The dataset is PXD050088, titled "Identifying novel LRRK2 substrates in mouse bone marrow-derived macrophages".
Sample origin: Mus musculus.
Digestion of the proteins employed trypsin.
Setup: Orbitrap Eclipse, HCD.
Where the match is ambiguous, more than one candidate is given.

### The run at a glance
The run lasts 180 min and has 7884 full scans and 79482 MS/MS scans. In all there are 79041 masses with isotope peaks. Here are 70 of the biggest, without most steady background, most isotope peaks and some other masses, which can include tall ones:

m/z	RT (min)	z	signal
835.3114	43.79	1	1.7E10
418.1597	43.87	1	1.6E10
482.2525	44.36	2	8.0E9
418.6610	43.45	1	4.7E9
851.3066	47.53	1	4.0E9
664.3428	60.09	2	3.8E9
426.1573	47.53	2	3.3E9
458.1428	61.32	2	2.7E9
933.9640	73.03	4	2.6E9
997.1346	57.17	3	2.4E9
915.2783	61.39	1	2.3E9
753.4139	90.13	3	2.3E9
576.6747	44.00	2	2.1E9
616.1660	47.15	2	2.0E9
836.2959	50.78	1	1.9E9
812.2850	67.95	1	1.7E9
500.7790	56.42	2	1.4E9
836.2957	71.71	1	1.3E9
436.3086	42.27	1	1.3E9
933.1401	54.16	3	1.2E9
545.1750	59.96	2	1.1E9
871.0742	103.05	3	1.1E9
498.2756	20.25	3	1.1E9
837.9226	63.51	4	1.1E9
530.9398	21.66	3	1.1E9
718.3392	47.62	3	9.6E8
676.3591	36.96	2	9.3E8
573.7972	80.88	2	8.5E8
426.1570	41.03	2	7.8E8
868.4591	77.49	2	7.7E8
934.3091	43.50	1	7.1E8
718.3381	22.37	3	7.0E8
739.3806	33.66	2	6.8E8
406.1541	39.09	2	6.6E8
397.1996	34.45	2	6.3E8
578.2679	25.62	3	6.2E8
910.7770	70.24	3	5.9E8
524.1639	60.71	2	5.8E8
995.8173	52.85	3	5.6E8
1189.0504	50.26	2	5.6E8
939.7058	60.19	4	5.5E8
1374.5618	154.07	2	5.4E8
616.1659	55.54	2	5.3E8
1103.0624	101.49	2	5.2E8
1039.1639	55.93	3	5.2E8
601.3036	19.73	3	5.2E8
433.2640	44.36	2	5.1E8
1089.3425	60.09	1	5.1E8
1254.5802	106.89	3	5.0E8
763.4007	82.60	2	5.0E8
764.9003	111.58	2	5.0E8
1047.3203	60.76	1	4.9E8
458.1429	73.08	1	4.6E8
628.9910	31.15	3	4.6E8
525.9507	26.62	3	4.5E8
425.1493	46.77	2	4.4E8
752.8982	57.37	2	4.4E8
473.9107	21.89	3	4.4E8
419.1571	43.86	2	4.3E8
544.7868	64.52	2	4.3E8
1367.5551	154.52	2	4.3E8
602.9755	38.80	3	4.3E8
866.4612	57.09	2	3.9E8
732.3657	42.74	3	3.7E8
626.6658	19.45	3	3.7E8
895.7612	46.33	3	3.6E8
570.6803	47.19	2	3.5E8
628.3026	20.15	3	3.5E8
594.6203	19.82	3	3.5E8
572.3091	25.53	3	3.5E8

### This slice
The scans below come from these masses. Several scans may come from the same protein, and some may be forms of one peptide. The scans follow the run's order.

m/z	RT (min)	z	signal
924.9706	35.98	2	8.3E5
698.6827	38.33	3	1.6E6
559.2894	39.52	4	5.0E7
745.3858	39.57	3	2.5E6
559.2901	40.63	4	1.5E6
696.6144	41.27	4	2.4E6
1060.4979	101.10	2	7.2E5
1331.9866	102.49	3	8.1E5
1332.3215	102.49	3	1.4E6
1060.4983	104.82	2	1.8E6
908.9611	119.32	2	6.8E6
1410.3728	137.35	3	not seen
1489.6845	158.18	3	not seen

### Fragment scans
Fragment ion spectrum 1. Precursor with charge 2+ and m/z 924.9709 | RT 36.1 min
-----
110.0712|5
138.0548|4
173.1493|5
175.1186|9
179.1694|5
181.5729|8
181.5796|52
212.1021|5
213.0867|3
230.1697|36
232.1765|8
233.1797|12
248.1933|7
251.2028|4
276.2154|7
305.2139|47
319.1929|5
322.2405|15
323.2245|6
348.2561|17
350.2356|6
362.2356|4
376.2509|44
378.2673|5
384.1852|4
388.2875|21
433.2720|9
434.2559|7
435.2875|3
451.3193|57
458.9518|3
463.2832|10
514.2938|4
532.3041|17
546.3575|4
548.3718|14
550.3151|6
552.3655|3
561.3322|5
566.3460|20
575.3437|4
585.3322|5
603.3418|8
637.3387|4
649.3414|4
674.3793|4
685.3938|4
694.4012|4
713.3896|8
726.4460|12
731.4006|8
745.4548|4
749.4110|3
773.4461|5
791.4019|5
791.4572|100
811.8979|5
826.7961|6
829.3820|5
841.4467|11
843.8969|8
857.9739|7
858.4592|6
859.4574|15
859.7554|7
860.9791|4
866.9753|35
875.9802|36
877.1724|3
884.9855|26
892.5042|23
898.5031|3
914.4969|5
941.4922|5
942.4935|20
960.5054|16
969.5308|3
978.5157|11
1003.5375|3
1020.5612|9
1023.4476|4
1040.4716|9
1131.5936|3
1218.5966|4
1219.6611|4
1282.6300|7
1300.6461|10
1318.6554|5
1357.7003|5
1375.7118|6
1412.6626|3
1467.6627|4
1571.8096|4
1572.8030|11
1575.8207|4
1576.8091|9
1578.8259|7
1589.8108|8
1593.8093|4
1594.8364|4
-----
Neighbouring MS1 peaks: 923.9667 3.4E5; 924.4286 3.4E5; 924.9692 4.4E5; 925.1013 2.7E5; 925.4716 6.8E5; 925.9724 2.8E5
Match: [TMTpro]-ASS[Phospho]AQQTPQDK[TMTpro] (confidence 0.99)
From: Molybdenum cofactor sulfurase (Mocos, Q14CH1)
Ions assigned:
| m/z | ion |
|---|---|
| 305.2139 | cleaved tag |
| 348.2561 | a1 |
| 376.2509 | b1 |
| 435.2875 | a2 |
| 451.3193 | y1 |
| 463.2832 | b2 |
| 532.3041 | b3-H3PO4 |
| 566.3460 | y2 |
| 603.3418 | b4-H3PO4 |
| 694.4012 | y3 |
| 731.4006 | b5-H3PO4 |
| 773.4461 | y4-H2O |
| 791.4572 | y4 |
| 829.3820 | b5 |
| 859.4574 | b6-H3PO4 |
| 875.9802 | precursor-H3PO4^2+ |
| 892.5042 | y5 |
| 960.5054 | b7-H3PO4 |
| 1003.5375 | y6-NH3 |
| 1020.5612 | y6 |
| 1040.4716 | b7-H2O |
| 1131.5936 | y7-NH3 |
| 1219.6611 | y8 |
| 1300.6461 | b10-H3PO4 |
| 1375.7118 | y10-H3PO4 |

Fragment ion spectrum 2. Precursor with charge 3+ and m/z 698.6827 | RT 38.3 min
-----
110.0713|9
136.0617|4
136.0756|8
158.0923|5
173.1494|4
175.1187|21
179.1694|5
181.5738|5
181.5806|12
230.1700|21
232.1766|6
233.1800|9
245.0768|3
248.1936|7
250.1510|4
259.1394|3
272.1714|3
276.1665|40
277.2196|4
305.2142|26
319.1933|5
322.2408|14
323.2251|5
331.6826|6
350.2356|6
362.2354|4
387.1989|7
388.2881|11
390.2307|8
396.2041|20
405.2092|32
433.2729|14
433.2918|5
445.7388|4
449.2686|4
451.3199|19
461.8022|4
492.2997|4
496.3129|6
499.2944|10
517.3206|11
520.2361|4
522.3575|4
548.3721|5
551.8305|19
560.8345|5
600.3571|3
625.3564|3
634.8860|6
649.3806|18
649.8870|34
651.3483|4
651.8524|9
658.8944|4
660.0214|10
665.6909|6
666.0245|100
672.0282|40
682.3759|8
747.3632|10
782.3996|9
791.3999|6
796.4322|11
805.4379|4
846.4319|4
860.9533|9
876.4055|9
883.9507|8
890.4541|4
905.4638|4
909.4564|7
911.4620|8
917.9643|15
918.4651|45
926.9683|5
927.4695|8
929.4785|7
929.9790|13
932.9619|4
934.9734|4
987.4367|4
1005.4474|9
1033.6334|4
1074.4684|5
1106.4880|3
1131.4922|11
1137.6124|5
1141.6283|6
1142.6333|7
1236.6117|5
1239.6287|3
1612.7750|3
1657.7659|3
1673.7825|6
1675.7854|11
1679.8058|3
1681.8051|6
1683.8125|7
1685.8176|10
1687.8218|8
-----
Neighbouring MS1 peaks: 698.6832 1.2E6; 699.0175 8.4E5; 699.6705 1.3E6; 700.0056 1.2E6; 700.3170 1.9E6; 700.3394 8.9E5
Match: [TMTpro]-QK[TMTpro]GS[Phospho]EENLDETR (confidence 0.99)
From: Alpha-adducin (Add1, Q9QYC0)
Ions assigned:
| m/z | ion |
|---|---|
| 158.0923 | y1-NH3 |
| 175.1187 | y1 |
| 259.1394 | y2-NH3 |
| 276.1665 | y2 |
| 305.2142 | cleaved tag |
| 387.1989 | y3-H2O |
| 405.2092 | y3 |
| 433.2729 | b1 |
| 433.2918 | b2^2+ |
| 461.8022 | b3^2+ |
| 496.3129 | b4-H3PO4^2+ |
| 520.2361 | y4 |
| 560.8345 | b5-H3PO4^2+ |
| 625.3564 | b6-H3PO4^2+ |
| 666.0245 | precursor-H3PO4^3+ |
| 682.3759 | b7-H3PO4^2+ |
| 747.3632 | y6 |
| 782.3996 | y11-H3PO4^2+ |
| 796.4322 | b9-H3PO4^2+ |
| 860.9533 | b10-H3PO4^2+ |
| 876.4055 | y7 |
| 987.4367 | y8-H2O |
| 1005.4474 | y8 |
| 1074.4684 | y9-H3PO4 |
| 1131.4922 | y10-H3PO4 |

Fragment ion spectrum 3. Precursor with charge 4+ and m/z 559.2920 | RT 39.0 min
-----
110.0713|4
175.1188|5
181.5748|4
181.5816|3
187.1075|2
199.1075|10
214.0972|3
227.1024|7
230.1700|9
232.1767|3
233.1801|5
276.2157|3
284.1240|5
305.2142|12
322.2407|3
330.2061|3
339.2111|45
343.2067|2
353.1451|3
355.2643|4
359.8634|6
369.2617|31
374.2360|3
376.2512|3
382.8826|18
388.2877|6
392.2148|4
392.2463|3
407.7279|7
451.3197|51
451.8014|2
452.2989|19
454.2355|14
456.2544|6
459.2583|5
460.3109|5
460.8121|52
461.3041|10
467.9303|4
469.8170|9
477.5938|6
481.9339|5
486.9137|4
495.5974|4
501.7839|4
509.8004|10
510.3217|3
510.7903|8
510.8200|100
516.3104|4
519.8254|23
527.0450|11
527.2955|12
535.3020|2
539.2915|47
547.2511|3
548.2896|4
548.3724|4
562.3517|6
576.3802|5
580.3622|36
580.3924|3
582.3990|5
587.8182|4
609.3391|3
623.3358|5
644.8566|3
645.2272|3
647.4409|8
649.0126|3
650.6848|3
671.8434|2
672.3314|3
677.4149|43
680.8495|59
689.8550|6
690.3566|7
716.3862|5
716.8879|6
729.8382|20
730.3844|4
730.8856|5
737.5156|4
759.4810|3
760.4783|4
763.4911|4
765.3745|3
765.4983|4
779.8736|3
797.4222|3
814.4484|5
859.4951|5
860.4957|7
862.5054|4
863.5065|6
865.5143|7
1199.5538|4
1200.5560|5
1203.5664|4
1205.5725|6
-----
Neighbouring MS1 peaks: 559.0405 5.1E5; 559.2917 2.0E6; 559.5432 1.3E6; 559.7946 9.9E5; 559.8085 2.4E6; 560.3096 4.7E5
Match: [TMTpro]-SHREPPS[Phospho]PADVPEK[TMTpro] (confidence 0.99)
From: Phosphofurin acidic cluster sorting protein 2 (Pacs2, Q3V3Q7)
Ions assigned:
| m/z | ion |
|---|---|
| 110.0713 | Imm-H |
| 284.1240 | int. PAD |
| 305.2142 | cleaved tag |
| 330.2061 | y3-H2O^2+ |
| 339.2111 | y3^2+ |
| 343.2067 | b3^2+ |
| 392.2463 | b1 |
| 407.7279 | b4^2+ |
| 451.3197 | y1 |
| 456.2544 | b5^2+ |
| 539.2915 | b7-H3PO4^2+ |
| 562.3517 | y2-H2O |
| 580.3622 | y2 |
| 587.8182 | b8-H3PO4^2+ |
| 623.3358 | b9-H3PO4^2+ |
| 645.2272 | int. PPS[Phospho]PAD |
| 672.3314 | b9^2+ |
| 677.4149 | y3 |
| 680.8495 | b10-H3PO4^2+ |
| 729.8382 | b10^2+ |
| 730.3844 | b11-H3PO4^2+ |
| 730.8856 | b11-H3PO4^2+ isotope |
| 797.4222 | b4-NH3 |
| 814.4484 | b4 |

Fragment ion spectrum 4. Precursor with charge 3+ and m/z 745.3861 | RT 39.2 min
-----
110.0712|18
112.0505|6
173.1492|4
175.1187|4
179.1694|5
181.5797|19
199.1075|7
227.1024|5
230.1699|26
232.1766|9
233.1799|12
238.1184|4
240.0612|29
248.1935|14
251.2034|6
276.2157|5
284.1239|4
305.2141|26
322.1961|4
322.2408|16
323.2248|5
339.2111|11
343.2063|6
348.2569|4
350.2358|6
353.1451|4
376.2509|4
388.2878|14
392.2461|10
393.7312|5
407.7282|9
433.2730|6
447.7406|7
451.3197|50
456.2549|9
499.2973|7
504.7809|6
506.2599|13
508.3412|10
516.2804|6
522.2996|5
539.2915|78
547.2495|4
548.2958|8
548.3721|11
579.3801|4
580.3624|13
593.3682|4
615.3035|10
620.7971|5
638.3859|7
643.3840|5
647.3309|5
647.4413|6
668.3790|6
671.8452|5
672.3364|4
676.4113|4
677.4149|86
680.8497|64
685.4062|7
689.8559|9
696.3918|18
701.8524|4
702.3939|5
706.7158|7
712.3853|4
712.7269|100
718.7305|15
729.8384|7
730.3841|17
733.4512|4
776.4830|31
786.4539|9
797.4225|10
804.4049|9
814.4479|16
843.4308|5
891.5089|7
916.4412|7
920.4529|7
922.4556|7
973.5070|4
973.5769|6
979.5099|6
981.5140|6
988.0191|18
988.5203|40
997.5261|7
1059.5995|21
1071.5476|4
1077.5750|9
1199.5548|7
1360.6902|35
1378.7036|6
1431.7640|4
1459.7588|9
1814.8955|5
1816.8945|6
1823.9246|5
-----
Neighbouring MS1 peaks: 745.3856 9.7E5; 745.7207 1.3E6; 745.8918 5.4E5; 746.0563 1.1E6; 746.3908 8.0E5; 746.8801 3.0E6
Same neutral mass as scan 3, in a different charge state and at about the same time. Shared peaks include scan 3's b4, b4^2+, b5^2+, b10^2+, y1, y2, y3 and y3^2+.
Match: [TMTpro]-SHREPPS[Phospho]PADVPEK[TMTpro] (confidence 0.99)
From: Phosphofurin acidic cluster sorting protein 2 (Pacs2, Q3V3Q7)
Ions assigned:
| m/z | ion |
|---|---|
| 110.0712 | Imm-H |
| 199.1075 | int. EP-CO |
| 227.1024 | int. EP |
| 284.1239 | int. PAD |
| 305.2141 | cleaved tag |
| 339.2111 | y3^2+ |
| 343.2063 | b3^2+ |
| 392.2461 | b1 |
| 407.7282 | b4^2+ |
| 447.7406 | b5-NH3^2+ |
| 451.3197 | y1 |
| 456.2549 | b5^2+ |
| 504.7809 | b6^2+ |
| 539.2915 | b7-H3PO4^2+ |
| 580.3624 | y2 |
| 668.3790 | b3-NH3 |
| 677.4149 | y3 |
| 680.8497 | b10-H3PO4^2+ |
| 685.4062 | b3 |
| 701.8524 | y10-H2O^2+ |
| 712.7269 | precursor-H3PO4^3+ |
| 729.8384 | b10^2+ |
| 730.3841 | b11-H3PO4^2+ |
| 776.4830 | y4 |
| 786.4539 | a4 |
| 797.4225 | b4-NH3 |
| 814.4479 | b4 |
| 843.4308 | b13-H3PO4^2+ |
| 891.5089 | y5 |
| 1059.5995 | y7 |
| 1077.5750 | b7-H3PO4 |
| 1360.6902 | b10-H3PO4 |
| 1459.7588 | b11-H3PO4 |

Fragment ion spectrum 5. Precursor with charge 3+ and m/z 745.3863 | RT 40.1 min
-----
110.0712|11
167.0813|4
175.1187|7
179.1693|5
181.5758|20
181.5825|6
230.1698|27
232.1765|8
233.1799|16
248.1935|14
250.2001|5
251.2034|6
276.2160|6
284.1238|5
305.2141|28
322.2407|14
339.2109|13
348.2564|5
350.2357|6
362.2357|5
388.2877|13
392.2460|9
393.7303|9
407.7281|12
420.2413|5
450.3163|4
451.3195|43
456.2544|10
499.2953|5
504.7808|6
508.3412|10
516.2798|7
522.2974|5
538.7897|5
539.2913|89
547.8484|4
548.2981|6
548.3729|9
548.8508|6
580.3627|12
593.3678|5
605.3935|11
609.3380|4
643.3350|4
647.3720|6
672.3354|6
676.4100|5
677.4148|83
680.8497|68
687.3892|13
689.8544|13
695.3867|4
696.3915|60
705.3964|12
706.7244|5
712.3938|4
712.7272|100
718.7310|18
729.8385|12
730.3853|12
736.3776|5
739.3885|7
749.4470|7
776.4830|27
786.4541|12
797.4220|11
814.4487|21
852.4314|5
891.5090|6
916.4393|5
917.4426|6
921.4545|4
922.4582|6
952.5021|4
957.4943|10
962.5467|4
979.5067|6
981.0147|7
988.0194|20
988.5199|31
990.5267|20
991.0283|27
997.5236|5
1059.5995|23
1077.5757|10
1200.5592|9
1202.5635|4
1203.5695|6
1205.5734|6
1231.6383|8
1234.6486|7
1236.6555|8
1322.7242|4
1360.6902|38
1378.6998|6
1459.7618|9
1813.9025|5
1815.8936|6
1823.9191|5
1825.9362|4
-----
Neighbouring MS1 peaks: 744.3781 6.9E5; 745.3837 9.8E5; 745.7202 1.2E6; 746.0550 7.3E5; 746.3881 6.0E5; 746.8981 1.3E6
The same precursor as scan 4. Shared peaks include scan 4's b10^2+, y1, y2, y3, y3^2+, y4, y5 and y7.
Match: [TMTpro]-SHREPPS[Phospho]PADVPEK[TMTpro] (confidence 0.99)
From: Phosphofurin acidic cluster sorting protein 2 (Pacs2, Q3V3Q7)
Ions assigned:
| m/z | ion |
|---|---|
| 110.0712 | Imm-H |
| 284.1238 | int. PAD |
| 305.2141 | cleaved tag |
| 339.2109 | y3^2+ |
| 392.2460 | b1 |
| 407.7281 | b4^2+ |
| 451.3195 | y1 |
| 456.2544 | b5^2+ |
| 504.7808 | b6^2+ |
| 539.2913 | b7-H3PO4^2+ |
| 580.3627 | y2 |
| 677.4148 | y3 |
| 680.8497 | b10-H3PO4^2+ |
| 712.7272 | precursor-H3PO4^3+ |
| 729.8385 | b10^2+ |
| 730.3853 | b11-H3PO4^2+ |
| 739.3885 | precursor-H2O^3+ |
| 776.4830 | y4 |
| 786.4541 | a4 |
| 797.4220 | b4-NH3 |
| 814.4487 | b4 |
| 891.5090 | y5 |
| 962.5467 | y6 |
| 1059.5995 | y7 |
| 1077.5757 | b7-H3PO4 |
| 1322.7242 | y10-H3PO4 |
| 1360.6902 | b10-H3PO4 |
| 1459.7618 | b11-H3PO4 |

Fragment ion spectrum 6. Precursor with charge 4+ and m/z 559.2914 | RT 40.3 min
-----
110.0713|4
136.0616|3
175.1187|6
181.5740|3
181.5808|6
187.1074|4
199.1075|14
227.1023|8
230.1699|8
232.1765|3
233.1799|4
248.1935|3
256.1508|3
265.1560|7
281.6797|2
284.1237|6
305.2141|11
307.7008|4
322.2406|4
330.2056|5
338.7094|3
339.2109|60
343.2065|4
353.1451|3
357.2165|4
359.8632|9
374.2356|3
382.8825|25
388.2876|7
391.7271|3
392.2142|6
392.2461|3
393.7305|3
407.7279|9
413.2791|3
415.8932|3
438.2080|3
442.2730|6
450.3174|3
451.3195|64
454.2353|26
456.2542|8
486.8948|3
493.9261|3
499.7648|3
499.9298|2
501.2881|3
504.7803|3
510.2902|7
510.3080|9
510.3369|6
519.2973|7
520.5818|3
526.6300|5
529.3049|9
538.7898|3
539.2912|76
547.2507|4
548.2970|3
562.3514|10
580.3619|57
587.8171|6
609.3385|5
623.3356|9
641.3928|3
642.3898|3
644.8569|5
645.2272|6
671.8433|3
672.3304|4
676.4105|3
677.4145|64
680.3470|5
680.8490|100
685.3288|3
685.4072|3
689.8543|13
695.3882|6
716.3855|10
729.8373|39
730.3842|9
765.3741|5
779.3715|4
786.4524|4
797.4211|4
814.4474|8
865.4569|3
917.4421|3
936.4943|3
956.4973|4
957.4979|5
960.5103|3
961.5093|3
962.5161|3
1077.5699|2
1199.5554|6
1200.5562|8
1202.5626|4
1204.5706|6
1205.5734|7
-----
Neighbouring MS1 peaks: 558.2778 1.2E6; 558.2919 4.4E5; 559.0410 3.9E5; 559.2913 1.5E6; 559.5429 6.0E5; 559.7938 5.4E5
The same neutral mass as scan 4, in a different charge state. Shared peaks include scan 4's b4^2+, b5^2+, b6^2+, b10^2+, y1, y2, y3 and y3^2+.
Match: [TMTpro]-SHREPPS[Phospho]PADVPEK[TMTpro] (confidence 0.99)
From: Phosphofurin acidic cluster sorting protein 2 (Pacs2, Q3V3Q7)
Ions assigned:
| m/z | ion |
|---|---|
| 110.0713 | Imm-H |
| 199.1075 | int. EP-CO |
| 227.1023 | int. EP |
| 256.1508 | b2-H2O^2+ |
| 265.1560 | b2^2+ |
| 281.6797 | y2-H2O^2+ |
| 284.1237 | int. PAD |
| 305.2141 | cleaved tag |
| 330.2056 | y3-H2O^2+ |
| 339.2109 | y3^2+ |
| 343.2065 | b3^2+ |
| 392.2461 | b1 |
| 407.7279 | b4^2+ |
| 451.3195 | y1 |
| 456.2542 | b5^2+ |
| 486.8948 | b10^3+ |
| 504.7803 | b6^2+ |
| 529.3049 | b2 |
| 539.2912 | b7-H3PO4^2+ |
| 562.3514 | y2-H2O |
| 580.3619 | y2 |
| 587.8171 | b8-H3PO4^2+ |
| 623.3356 | b9-H3PO4^2+ |
| 645.2272 | int. PPS[Phospho]PAD |
| 672.3304 | b9^2+ |
| 677.4145 | y3 |
| 680.8490 | b10-H3PO4^2+ |
| 685.4072 | b3 |
| 729.8373 | b10^2+ |
| 730.3842 | b11-H3PO4^2+ |
| 779.3715 | b11^2+ |
| 786.4524 | a4 |
| 797.4211 | b4-NH3 |
| 814.4474 | b4 |
| 1077.5699 | b7-H3PO4 |

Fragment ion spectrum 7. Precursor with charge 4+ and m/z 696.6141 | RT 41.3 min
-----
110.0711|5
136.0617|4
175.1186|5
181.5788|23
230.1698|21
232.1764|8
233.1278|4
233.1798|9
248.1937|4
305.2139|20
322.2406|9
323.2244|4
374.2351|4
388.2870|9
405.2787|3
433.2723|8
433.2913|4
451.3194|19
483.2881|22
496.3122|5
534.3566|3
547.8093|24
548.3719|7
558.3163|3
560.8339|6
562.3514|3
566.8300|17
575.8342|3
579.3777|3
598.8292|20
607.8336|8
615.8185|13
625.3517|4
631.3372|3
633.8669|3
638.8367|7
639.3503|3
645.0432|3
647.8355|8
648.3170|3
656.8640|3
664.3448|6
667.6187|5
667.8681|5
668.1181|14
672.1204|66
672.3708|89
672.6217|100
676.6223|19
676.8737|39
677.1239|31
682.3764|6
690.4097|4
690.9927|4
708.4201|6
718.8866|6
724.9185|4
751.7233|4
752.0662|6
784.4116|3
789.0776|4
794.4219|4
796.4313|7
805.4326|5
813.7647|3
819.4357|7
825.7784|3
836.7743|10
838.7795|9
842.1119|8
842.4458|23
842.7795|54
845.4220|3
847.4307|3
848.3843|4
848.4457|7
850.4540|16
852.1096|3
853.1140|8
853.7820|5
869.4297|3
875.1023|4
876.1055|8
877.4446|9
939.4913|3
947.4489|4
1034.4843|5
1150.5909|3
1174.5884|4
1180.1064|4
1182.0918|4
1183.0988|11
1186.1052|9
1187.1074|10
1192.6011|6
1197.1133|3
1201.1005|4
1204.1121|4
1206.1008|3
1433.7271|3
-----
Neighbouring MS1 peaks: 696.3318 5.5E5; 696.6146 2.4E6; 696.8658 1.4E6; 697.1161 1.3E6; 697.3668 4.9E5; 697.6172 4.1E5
Match: [TMTpro]-QK[TMTpro]GS[Phospho]EENLDETREQK[TMTpro] (confidence 0.99)
From: Alpha-adducin (Add1, Q9QYC0)
Ions assigned:
| m/z | ion |
|---|---|
| 305.2139 | cleaved tag |
| 405.2787 | a1 |
| 433.2723 | b1 |
| 433.2913 | b2^2+ |
| 451.3194 | y1 |
| 483.2881 | y5^2+ |
| 496.3122 | b4-H3PO4^2+ |
| 547.8093 | y6^2+ |
| 560.8339 | b5-H3PO4^2+ |
| 562.3514 | y2-NH3 |
| 579.3777 | y2 |
| 625.3517 | b6-H3PO4^2+ |
| 672.1204 | precursor-H3PO4^4+ |
| 672.3708 | precursor-H3PO4^4+ isotope |
| 672.6217 | precursor-H3PO4^4+ 2nd isotope |
| 682.3764 | b7-H3PO4^2+ |
| 690.4097 | y3-H2O |
| 708.4201 | y3 |
| 718.8866 | y9^2+ |
| 796.4313 | b9-H3PO4^2+ |
| 845.4220 | b9^2+ |
| 1192.6011 | y7-NH3 |

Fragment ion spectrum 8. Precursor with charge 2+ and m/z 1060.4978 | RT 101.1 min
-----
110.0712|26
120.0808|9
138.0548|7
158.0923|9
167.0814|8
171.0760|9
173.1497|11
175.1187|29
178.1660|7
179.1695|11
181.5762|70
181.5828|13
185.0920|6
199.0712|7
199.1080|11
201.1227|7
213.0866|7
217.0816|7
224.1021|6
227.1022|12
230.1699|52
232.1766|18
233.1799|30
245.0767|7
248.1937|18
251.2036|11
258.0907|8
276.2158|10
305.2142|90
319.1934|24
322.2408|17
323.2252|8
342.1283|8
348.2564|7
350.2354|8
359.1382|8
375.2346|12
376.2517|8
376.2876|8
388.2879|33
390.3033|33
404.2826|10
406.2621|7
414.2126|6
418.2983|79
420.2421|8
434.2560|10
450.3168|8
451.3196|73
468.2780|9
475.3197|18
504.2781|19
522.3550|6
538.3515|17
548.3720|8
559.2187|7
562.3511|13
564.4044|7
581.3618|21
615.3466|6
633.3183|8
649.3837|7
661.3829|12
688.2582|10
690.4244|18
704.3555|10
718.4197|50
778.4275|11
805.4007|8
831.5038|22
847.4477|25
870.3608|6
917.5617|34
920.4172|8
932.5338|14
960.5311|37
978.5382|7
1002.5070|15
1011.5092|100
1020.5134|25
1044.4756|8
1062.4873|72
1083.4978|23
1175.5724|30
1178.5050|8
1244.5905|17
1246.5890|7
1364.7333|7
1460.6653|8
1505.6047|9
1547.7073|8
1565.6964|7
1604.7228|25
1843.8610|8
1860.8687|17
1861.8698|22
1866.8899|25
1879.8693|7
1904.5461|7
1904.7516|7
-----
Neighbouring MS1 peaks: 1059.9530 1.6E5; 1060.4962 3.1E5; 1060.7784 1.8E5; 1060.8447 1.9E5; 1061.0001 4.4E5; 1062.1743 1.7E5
Match: [TMTpro]-LGSSES[Phospho]LPC[Carbamidomethyl]TAEELSR (confidence 0.99)
From: Serine/threonine-protein kinase D2 (Prkd2, Q8BZ03)
Ions assigned:
| m/z | ion |
|---|---|
| 158.0923 | y1-NH3 |
| 175.1187 | y1 |
| 305.2142 | cleaved tag |
| 359.1382 | int. PC[Carbamidomethyl]T |
| 375.2346 | y3 |
| 390.3033 | a1 |
| 418.2983 | b1 |
| 475.3197 | b2 |
| 504.2781 | y4 |
| 559.2187 | int. PC[Carbamidomethyl]TAE |
| 562.3511 | b3 |
| 633.3183 | y5 |
| 649.3837 | b4 |
| 688.2582 | int. PC[Carbamidomethyl]TAEE |
| 704.3555 | y6 |
| 778.4275 | b5 |
| 805.4007 | y7 |
| 847.4477 | b6-H3PO4 |
| 960.5311 | b7-H3PO4 |
| 1011.5092 | precursor-H3PO4^2+ |
| 1044.4756 | y9-H2O |
| 1062.4873 | y9 |
| 1175.5724 | y10 |
| 1244.5905 | y11-H3PO4 |
| 1460.6653 | y13-H3PO4 |
| 1547.7073 | y14-H3PO4 |
| 1604.7228 | y15-H3PO4 |

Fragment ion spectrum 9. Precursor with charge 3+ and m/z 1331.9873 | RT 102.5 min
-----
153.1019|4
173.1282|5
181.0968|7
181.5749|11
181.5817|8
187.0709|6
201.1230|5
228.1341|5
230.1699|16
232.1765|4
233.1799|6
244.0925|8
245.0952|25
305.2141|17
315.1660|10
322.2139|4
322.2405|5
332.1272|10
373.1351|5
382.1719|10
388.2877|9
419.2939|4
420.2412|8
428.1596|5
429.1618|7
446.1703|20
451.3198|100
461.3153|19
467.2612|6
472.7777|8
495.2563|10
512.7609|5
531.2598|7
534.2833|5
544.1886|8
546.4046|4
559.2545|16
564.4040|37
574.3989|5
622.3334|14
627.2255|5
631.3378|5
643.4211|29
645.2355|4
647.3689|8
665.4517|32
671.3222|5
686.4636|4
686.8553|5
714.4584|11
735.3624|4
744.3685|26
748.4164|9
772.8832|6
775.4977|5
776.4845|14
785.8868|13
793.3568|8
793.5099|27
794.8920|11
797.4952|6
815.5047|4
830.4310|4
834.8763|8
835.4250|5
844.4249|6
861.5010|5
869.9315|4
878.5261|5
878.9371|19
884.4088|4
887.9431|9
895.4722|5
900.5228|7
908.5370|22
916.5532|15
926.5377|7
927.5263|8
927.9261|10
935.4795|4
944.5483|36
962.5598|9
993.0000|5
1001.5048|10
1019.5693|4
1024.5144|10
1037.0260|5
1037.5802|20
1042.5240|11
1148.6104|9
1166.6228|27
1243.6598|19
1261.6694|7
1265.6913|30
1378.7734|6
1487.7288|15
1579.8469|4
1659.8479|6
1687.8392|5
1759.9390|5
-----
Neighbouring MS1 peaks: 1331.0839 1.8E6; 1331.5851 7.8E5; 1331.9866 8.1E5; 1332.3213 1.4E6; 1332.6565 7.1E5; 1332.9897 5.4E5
Match: [TMTpro]-RLS[Phospho]ATEPSDEDTVSLNAPM[Oxidation]SNIVEEDQTIK[TMTpro] (confidence 0.95)
From: Leucine-rich repeat and calponin homology domain-containing protein 1 (Lrch1, P62046)
Ions assigned:
| m/z | ion |
|---|---|
| 173.1282 | int. TV-CO |
| 201.1230 | int. TV |
| 228.1341 | int. LN |
| 244.0925 | int. DQ |
| 245.0952 | int. PM[Oxidation] |
| 305.2141 | cleaved tag |
| 315.1660 | int. SLN |
| 322.2139 | b3-H3PO4^2+ |
| 332.1272 | int. PM[Oxidation]S |
| 373.1351 | int. EDQ |
| 429.1618 | int. EPSD |
| 446.1703 | int. PM[Oxidation]SN |
| 451.3198 | y1 |
| 461.3153 | b1 |
| 472.7777 | b6-H3PO4^2+ |
| 512.7609 | b6-H2O^2+ |
| 544.1886 | int. PSDED |
| 546.4046 | a2 |
| 559.2545 | int. PM[Oxidation]SNI |
| 564.4040 | y2 |
| 574.3989 | b2 |
| 622.3334 | b9-H3PO4^2+ |
| 643.4211 | b3-H3PO4 |
| 645.2355 | int. PSDEDT |
| 665.4517 | y3 |
| 671.3222 | b9^2+ |
| 686.8553 | b10-H3PO4^2+ |
| 714.4584 | b4-H3PO4 |
| 744.3685 | b11-H3PO4^2+ |
| 775.4977 | y4-H2O |
| 776.4845 | y4-NH3 |
| 793.3568 | b11^2+ |
| 793.5099 | y4 |
| 794.8920 | b12-H3PO4^2+ |
| 815.5047 | b5-H3PO4 |
| 834.8763 | b12-H2O^2+ |
| 844.4249 | b13-H3PO4^2+ |
| 884.4088 | b13-H2O^2+ |
| 887.9431 | b14-H3PO4^2+ |
| 895.4722 | b5-H2O |
| 908.5370 | y5 |
| 927.9261 | b14-H2O^2+ |
| 944.5483 | b6-H3PO4 |
| 1001.5048 | b16-H3PO4^2+ |
| 1019.5693 | y6-H2O |
| 1024.5144 | b6-H2O |
| 1037.0260 | b17-H3PO4^2+ |
| 1037.5802 | y6 |
| 1042.5240 | b6 |
| 1148.6104 | y7-H2O |
| 1166.6228 | y7 |
| 1243.6598 | b9-H3PO4 |
| 1265.6913 | y8 |
| 1378.7734 | y9 |
| 1487.7288 | b11-H3PO4 |
| 1579.8469 | y11 |
| 1687.8392 | b13-H3PO4 |
| 1759.9390 | y13-CH4SO |

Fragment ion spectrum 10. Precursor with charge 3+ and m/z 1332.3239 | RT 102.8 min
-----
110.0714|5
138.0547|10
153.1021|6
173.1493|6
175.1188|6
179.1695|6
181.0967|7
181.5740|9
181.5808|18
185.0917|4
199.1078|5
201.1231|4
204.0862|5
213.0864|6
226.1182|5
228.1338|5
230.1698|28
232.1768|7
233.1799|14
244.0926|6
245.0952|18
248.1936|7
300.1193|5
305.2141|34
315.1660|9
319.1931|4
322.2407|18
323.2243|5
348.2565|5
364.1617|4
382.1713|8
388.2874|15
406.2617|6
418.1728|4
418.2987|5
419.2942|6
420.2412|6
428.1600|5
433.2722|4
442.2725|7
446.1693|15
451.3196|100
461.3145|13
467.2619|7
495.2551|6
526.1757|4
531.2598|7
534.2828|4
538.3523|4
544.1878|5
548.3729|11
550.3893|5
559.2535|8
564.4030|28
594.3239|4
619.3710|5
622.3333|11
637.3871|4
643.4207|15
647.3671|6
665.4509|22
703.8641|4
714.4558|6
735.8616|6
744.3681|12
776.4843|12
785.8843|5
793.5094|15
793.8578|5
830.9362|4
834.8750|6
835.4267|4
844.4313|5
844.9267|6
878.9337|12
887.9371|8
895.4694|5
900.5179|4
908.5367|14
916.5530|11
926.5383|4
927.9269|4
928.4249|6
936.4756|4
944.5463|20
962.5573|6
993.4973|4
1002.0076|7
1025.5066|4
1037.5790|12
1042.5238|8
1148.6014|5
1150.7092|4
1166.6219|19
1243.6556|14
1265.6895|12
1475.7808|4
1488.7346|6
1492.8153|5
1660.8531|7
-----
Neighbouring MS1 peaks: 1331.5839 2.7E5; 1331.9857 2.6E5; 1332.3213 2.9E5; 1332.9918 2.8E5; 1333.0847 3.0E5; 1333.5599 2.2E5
Match: [TMTpro]-RLS[Phospho]ATEPSDEDTVSLNAPM[Oxidation]SNIVEEDQTIK[TMTpro] with an M+1 precursor (confidence 0.80); else [TMTpro]-RLSAT[Phospho]EPSDEDTVSLNAPM[Oxidation]SNIVEEDQTIK[TMTpro] with an M+1 precursor (confidence 0.05); else [TMTpro]-RLSATEPS[Phospho]DEDTVSLNAPM[Oxidation]SNIVEEDQTIK[TMTpro] with an M+1 precursor (confidence 0.05)
From: Leucine-rich repeat and calponin homology domain-containing protein 1 (Lrch1, P62046)
Ions assigned, assuming the first:
| m/z | ion |
|---|---|
| 185.0917 | int. PS |
| 201.1231 | int. TV |
| 228.1338 | int. LN |
| 244.0926 | int. DQ |
| 245.0952 | int. PM[Oxidation] |
| 300.1193 | int. PSD |
| 305.2141 | cleaved tag |
| 315.1660 | int. SLN |
| 446.1693 | int. PM[Oxidation]SN |
| 451.3196 | y1 |
| 461.3145 | b1 |
| 544.1878 | int. PSDED |
| 559.2535 | int. PM[Oxidation]SNI |
| 564.4030 | y2 |
| 622.3333 | b9-H3PO4^2+ |
| 643.4207 | b3-H3PO4 |
| 665.4509 | y3 |
| 714.4558 | b4-H3PO4 |
| 744.3681 | b11-H3PO4^2+ |
| 776.4843 | y4-NH3 |
| 793.5094 | y4 |
| 834.8750 | b12-H2O^2+ |
| 844.4313 | b13-H3PO4^2+ |
| 844.9267 | b13-H3PO4^2+ isotope |
| 887.9371 | b14-H3PO4^2+ |
| 895.4694 | b5-H2O |
| 908.5367 | y5 |
| 927.9269 | b14-H2O^2+ |
| 928.4249 | b14-NH3^2+ |
| 944.5463 | b6-H3PO4 |
| 1025.5066 | b6-NH3 |
| 1037.5790 | y6 |
| 1042.5238 | b6 |
| 1148.6014 | y7-H2O |
| 1166.6219 | y7 |
| 1243.6556 | b9-H3PO4 |
| 1265.6895 | y8 |
| 1475.7808 | y10-NH3 |
| 1492.8153 | y10 |

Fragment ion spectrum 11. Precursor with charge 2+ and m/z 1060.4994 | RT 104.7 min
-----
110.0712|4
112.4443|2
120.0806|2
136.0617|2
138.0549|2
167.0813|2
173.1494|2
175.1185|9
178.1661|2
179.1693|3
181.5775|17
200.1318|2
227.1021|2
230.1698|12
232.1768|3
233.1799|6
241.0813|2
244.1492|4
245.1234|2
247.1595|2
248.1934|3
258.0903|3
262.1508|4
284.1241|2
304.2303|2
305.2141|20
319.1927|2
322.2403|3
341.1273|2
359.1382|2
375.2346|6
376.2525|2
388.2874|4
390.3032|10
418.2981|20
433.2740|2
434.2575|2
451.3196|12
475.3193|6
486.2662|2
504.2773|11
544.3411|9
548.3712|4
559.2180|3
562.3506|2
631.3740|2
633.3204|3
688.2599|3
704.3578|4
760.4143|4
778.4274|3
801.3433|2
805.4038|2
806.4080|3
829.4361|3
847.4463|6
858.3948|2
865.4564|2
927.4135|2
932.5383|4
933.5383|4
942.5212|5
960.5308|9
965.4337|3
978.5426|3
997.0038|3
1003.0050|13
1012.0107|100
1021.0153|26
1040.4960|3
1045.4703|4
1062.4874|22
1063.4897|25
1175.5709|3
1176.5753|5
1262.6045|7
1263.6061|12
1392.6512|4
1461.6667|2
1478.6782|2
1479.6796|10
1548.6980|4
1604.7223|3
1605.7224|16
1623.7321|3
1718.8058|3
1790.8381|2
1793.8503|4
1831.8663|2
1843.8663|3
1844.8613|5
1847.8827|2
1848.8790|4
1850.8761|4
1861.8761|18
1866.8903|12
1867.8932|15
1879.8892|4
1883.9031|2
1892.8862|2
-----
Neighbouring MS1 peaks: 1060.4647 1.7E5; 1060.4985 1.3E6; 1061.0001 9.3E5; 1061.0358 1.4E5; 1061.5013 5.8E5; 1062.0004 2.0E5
The same precursor as scan 8, but 4 min later. A modification may sit on another residue here, which would move the fragments between the two sites. Recurring here: scan 8's y1, y3, y4, y5, y6, y7, y9 and y10.
Match: [TMTpro]-LGS[Phospho]SESLPC[Carbamidomethyl]TAEELSR (confidence 0.80); else [TMTpro]-LGSS[Phospho]ESLPC[Carbamidomethyl]TAEELSR (confidence 0.20)
From: Serine/threonine-protein kinase D2 (Prkd2, Q8BZ03)
Ions assigned, assuming the first:
| m/z | ion |
|---|---|
| 175.1185 | y1 |
| 245.1234 | y2-NH3 |
| 262.1508 | y2 |
| 305.2141 | cleaved tag |
| 341.1273 | int. PC[Carbamidomethyl]T-H2O |
| 359.1382 | int. PC[Carbamidomethyl]T |
| 375.2346 | y3 |
| 390.3032 | a1 |
| 418.2981 | b1 |
| 475.3193 | b2 |
| 486.2662 | y4-H2O |
| 504.2773 | y4 |
| 544.3411 | b3-H3PO4 |
| 559.2180 | int. PC[Carbamidomethyl]TAE |
| 631.3740 | b4-H3PO4 |
| 633.3204 | y5 |
| 688.2599 | int. PC[Carbamidomethyl]TAEE |
| 704.3578 | y6 |
| 760.4143 | b5-H3PO4 |
| 805.4038 | y7 |
| 847.4463 | b6-H3PO4 |
| 858.3948 | b5 |
| 927.4135 | b6-H2O |
| 960.5308 | b7-H3PO4 |
| 965.4337 | y8 |
| 1040.4960 | b7-H2O |
| 1045.4703 | y9-NH3 |
| 1062.4874 | y9 |
| 1063.4897 | y9 isotope |
| 1175.5709 | y10 |
| 1262.6045 | y11 |
| 1478.6782 | y13 |
| 1604.7223 | y15-H3PO4 |

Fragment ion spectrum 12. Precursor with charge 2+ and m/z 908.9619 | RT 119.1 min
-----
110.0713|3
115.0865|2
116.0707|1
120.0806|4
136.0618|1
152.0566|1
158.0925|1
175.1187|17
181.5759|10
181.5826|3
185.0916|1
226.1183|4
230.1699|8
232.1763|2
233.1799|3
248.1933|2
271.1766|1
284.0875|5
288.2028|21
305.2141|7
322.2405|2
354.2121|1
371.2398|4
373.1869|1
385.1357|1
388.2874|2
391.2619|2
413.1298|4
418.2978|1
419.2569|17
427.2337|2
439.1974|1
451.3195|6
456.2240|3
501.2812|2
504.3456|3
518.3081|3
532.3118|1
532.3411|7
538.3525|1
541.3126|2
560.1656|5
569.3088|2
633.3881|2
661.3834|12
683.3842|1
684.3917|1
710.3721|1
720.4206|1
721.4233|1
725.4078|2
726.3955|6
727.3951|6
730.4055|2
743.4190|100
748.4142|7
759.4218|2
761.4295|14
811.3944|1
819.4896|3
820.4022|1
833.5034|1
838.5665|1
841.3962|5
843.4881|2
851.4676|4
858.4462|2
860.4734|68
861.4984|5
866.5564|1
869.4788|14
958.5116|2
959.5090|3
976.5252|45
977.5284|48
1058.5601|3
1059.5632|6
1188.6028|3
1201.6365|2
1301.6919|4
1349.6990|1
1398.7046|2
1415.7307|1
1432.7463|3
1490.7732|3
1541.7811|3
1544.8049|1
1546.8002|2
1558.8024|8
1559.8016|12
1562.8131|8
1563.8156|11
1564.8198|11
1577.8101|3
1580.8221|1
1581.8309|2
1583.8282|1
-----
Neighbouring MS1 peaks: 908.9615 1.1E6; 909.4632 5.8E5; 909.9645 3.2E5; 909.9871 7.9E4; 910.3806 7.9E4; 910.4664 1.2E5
Match: [TMTpro]-NLESIDPQFT[Phospho]IR (confidence 0.99)
From: Leucine-rich repeat and calponin homology domain-containing protein 1 (Lrch1, P62046)
Ions assigned:
| m/z | ion |
|---|---|
| 120.0806 | Imm-F |
| 158.0925 | y1-NH3 |
| 175.1187 | y1 |
| 226.1183 | int. PQ |
| 271.1766 | y2-NH3 |
| 288.2028 | y2 |
| 305.2141 | cleaved tag |
| 371.2398 | y3-H3PO4 |
| 373.1869 | int. PQF |
| 391.2619 | a1 |
| 419.2569 | b1 |
| 504.3456 | a2 |
| 518.3081 | y4-H3PO4 |
| 532.3411 | b2 |
| 633.3881 | a3 |
| 661.3834 | b3 |
| 720.4206 | a4 |
| 730.4055 | b4-H2O |
| 743.4190 | y6-H3PO4 |
| 748.4142 | b4 |
| 833.5034 | a5 |
| 841.3962 | y6 |
| 843.4881 | b5-H2O |
| 858.4462 | y7-H3PO4 |
| 861.4984 | b5 |
| 958.5116 | b6-H2O |
| 976.5252 | b6 |
| 977.5284 | b6 isotope |
| 1058.5601 | y9-H3PO4 |
| 1201.6365 | b8 |

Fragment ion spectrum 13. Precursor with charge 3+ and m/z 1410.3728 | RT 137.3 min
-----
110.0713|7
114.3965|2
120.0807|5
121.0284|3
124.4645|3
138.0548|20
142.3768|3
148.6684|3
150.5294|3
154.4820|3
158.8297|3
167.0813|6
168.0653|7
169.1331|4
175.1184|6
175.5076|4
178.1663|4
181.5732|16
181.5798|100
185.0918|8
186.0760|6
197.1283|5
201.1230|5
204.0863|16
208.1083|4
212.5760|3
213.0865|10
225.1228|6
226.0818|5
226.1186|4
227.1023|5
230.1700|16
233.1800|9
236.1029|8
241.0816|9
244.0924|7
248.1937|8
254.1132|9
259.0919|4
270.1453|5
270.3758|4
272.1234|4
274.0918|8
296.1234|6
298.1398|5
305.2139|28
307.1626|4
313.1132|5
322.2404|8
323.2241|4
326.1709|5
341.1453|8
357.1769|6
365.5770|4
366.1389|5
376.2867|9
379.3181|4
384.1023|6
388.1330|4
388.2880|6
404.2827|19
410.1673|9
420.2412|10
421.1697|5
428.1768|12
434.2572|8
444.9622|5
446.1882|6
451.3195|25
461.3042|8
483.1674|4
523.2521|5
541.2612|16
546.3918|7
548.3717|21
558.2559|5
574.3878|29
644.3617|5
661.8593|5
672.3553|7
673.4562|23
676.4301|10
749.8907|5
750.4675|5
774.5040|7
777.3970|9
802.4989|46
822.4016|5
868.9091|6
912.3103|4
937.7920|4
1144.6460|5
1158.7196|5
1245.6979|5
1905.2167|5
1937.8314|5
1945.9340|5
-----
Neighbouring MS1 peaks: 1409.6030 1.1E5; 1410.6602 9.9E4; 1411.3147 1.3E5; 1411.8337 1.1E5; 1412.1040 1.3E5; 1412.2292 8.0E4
Match: [TMTpro]-VGIVEPSSATSGDSDDAAPSSSSILSSTPPSASTSPAAK[TMTpro] with an M+2 precursor (confidence 0.60)
From: Phosphofurin acidic cluster sorting protein 2 (Pacs2, Q3V3Q7), if the peptide is right
Ions assigned:
| m/z | ion |
|---|---|
| 254.1132 | int. PSS-H2O |
| 272.1234 | int. PSS |
| 305.2139 | cleaved tag |
| 326.1709 | int. VEP |
| 357.1769 | int. TSPA |
| 376.2867 | a1 |
| 404.2827 | b1 |
| 446.1882 | int. PSSSS |
| 451.3195 | y1 |
| 461.3042 | b2 |
| 541.2612 | int. PPSAST |
| 546.3918 | a3 |
| 574.3878 | b3 |
| 673.4562 | b4 |
| 774.5040 | a5 |
| 802.4989 | b5 |
| 1144.6460 | b9 |
| 1245.6979 | b10 |
| 1945.9340 | b18-H2O |

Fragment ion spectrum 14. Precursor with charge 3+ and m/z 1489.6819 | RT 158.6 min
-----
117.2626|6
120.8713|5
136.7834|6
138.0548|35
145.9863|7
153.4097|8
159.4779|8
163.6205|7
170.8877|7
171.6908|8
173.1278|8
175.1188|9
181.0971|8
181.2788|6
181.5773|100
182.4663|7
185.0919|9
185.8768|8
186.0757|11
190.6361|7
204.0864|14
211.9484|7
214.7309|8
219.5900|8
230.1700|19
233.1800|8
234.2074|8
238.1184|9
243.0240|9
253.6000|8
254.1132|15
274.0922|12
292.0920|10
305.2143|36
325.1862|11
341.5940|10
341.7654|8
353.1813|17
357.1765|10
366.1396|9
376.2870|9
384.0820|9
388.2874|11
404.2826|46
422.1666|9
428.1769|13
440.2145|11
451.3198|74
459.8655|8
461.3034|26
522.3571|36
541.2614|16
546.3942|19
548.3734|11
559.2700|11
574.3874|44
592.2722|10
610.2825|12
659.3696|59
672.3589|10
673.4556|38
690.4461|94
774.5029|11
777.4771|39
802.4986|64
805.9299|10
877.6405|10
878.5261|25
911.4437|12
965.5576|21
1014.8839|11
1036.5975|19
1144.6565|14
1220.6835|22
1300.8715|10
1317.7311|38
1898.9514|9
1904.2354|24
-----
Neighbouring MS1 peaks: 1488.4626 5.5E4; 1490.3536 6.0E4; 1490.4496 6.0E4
Match: [TMTpro]-VGIVEPSSATS[Phospho]GDSDDAAPS[Phospho]SSSILS[Phospho]STPPSASTSPAAK[TMTpro] (confidence 0.05); else [TMTpro]-VGIVEPSSATS[Phospho]GDSDDAAPSS[Phospho]SSILS[Phospho]STPPSASTSPAAK[TMTpro] (confidence 0.05); else [TMTpro]-VGIVEPSSATSGDSDDAAPS[Phospho]SSS[Phospho]ILS[Phospho]STPPSASTSPAAK[TMTpro] (confidence 0.05); else [TMTpro]-VGIVEPSSATSGDSDDAAPS[Phospho]SS[Phospho]SILS[Phospho]STPPSASTSPAAK[TMTpro] (confidence 0.05)
From: Phosphofurin acidic cluster sorting protein 2 (Pacs2, Q3V3Q7), if the peptide is right
Ions assigned, assuming the first:
| m/z | ion |
|---|---|
| 185.0919 | int. PS |
| 305.2143 | cleaved tag |
| 353.1813 | int. PPSA |
| 357.1765 | int. TSPA |
| 376.2870 | a1 |
| 404.2826 | b1 |
| 440.2145 | int. PPSAS |
| 451.3198 | y1 |
| 461.3034 | b2 |
| 522.3571 | y2 |
| 541.2614 | int. PPSAST |
| 546.3942 | a3 |
| 574.3874 | b3 |
| 659.3696 | y11^2+ |
| 673.4556 | b4 |
| 690.4461 | y4 |
| 774.5029 | a5 |
| 777.4771 | y5 |
| 802.4986 | b5 |
| 878.5261 | y6 |
| 965.5576 | y7 |
| 1036.5975 | y8 |
| 1144.6565 | b9 |
| 1220.6835 | y10 |
| 1317.7311 | y11 |

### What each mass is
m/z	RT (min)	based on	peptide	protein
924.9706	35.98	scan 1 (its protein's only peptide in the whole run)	[TMTpro]-ASS[Phospho]AQQTPQDK[TMTpro]	Mocos (rests on one peptide)
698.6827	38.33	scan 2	[TMTpro]-QK[TMTpro]GS[Phospho]EENLDETR	Add1
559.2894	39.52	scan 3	[TMTpro]-SHREPPS[Phospho]PADVPEK[TMTpro]	Pacs2
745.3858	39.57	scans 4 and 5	[TMTpro]-SHREPPS[Phospho]PADVPEK[TMTpro]	Pacs2
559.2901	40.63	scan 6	[TMTpro]-SHREPPS[Phospho]PADVPEK[TMTpro]	Pacs2
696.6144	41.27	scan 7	[TMTpro]-QK[TMTpro]GS[Phospho]EENLDETREQK[TMTpro]	Add1
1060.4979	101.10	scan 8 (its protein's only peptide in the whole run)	[TMTpro]-LGSSES[Phospho]LPC[Carbamidomethyl]TAEELSR	Prkd2 (rests on one peptide)
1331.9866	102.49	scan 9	[TMTpro]-RLS[Phospho]ATEPSDEDTVSLNAPM[Oxidation]SNIVEEDQTIK[TMTpro]	Lrch1
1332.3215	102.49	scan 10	[TMTpro]-RLS[Phospho]ATEPSDEDTVSLNAPM[Oxidation]SNIVEEDQTIK[TMTpro] with an M+1 precursor (site uncertain)	Lrch1
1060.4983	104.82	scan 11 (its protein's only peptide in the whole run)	[TMTpro]-LGS[Phospho]SESLPC[Carbamidomethyl]TAEELSR (site uncertain)	Prkd2 (rests on one peptide)
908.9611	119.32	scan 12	[TMTpro]-NLESIDPQFT[Phospho]IR	Lrch1
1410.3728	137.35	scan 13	[TMTpro]-VGIVEPSSATSGDSDDAAPSSSSILSSTPPSASTSPAAK[TMTpro] with an M+2 precursor (uncertain)	Pacs2, if the peptide is right
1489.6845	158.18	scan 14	[TMTpro]-VGIVEPSSATS[Phospho]GDSDDAAPS[Phospho]SSSILS[Phospho]STPPSASTSPAAK[TMTpro] (only a guess)	Pacs2, if the peptide is right

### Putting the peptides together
- Scans 2 and 7: 2 peptides of Alpha-adducin (Add1, Q9QYC0). These scans cover residues 583-597 of its 735 residues.
- Scans 9, 10 and 12: 2 peptides of Leucine-rich repeat and calponin homology domain-containing protein 1 (Lrch1, P62046). These scans cover residues 323-352 and 572-583 of its 709 residues.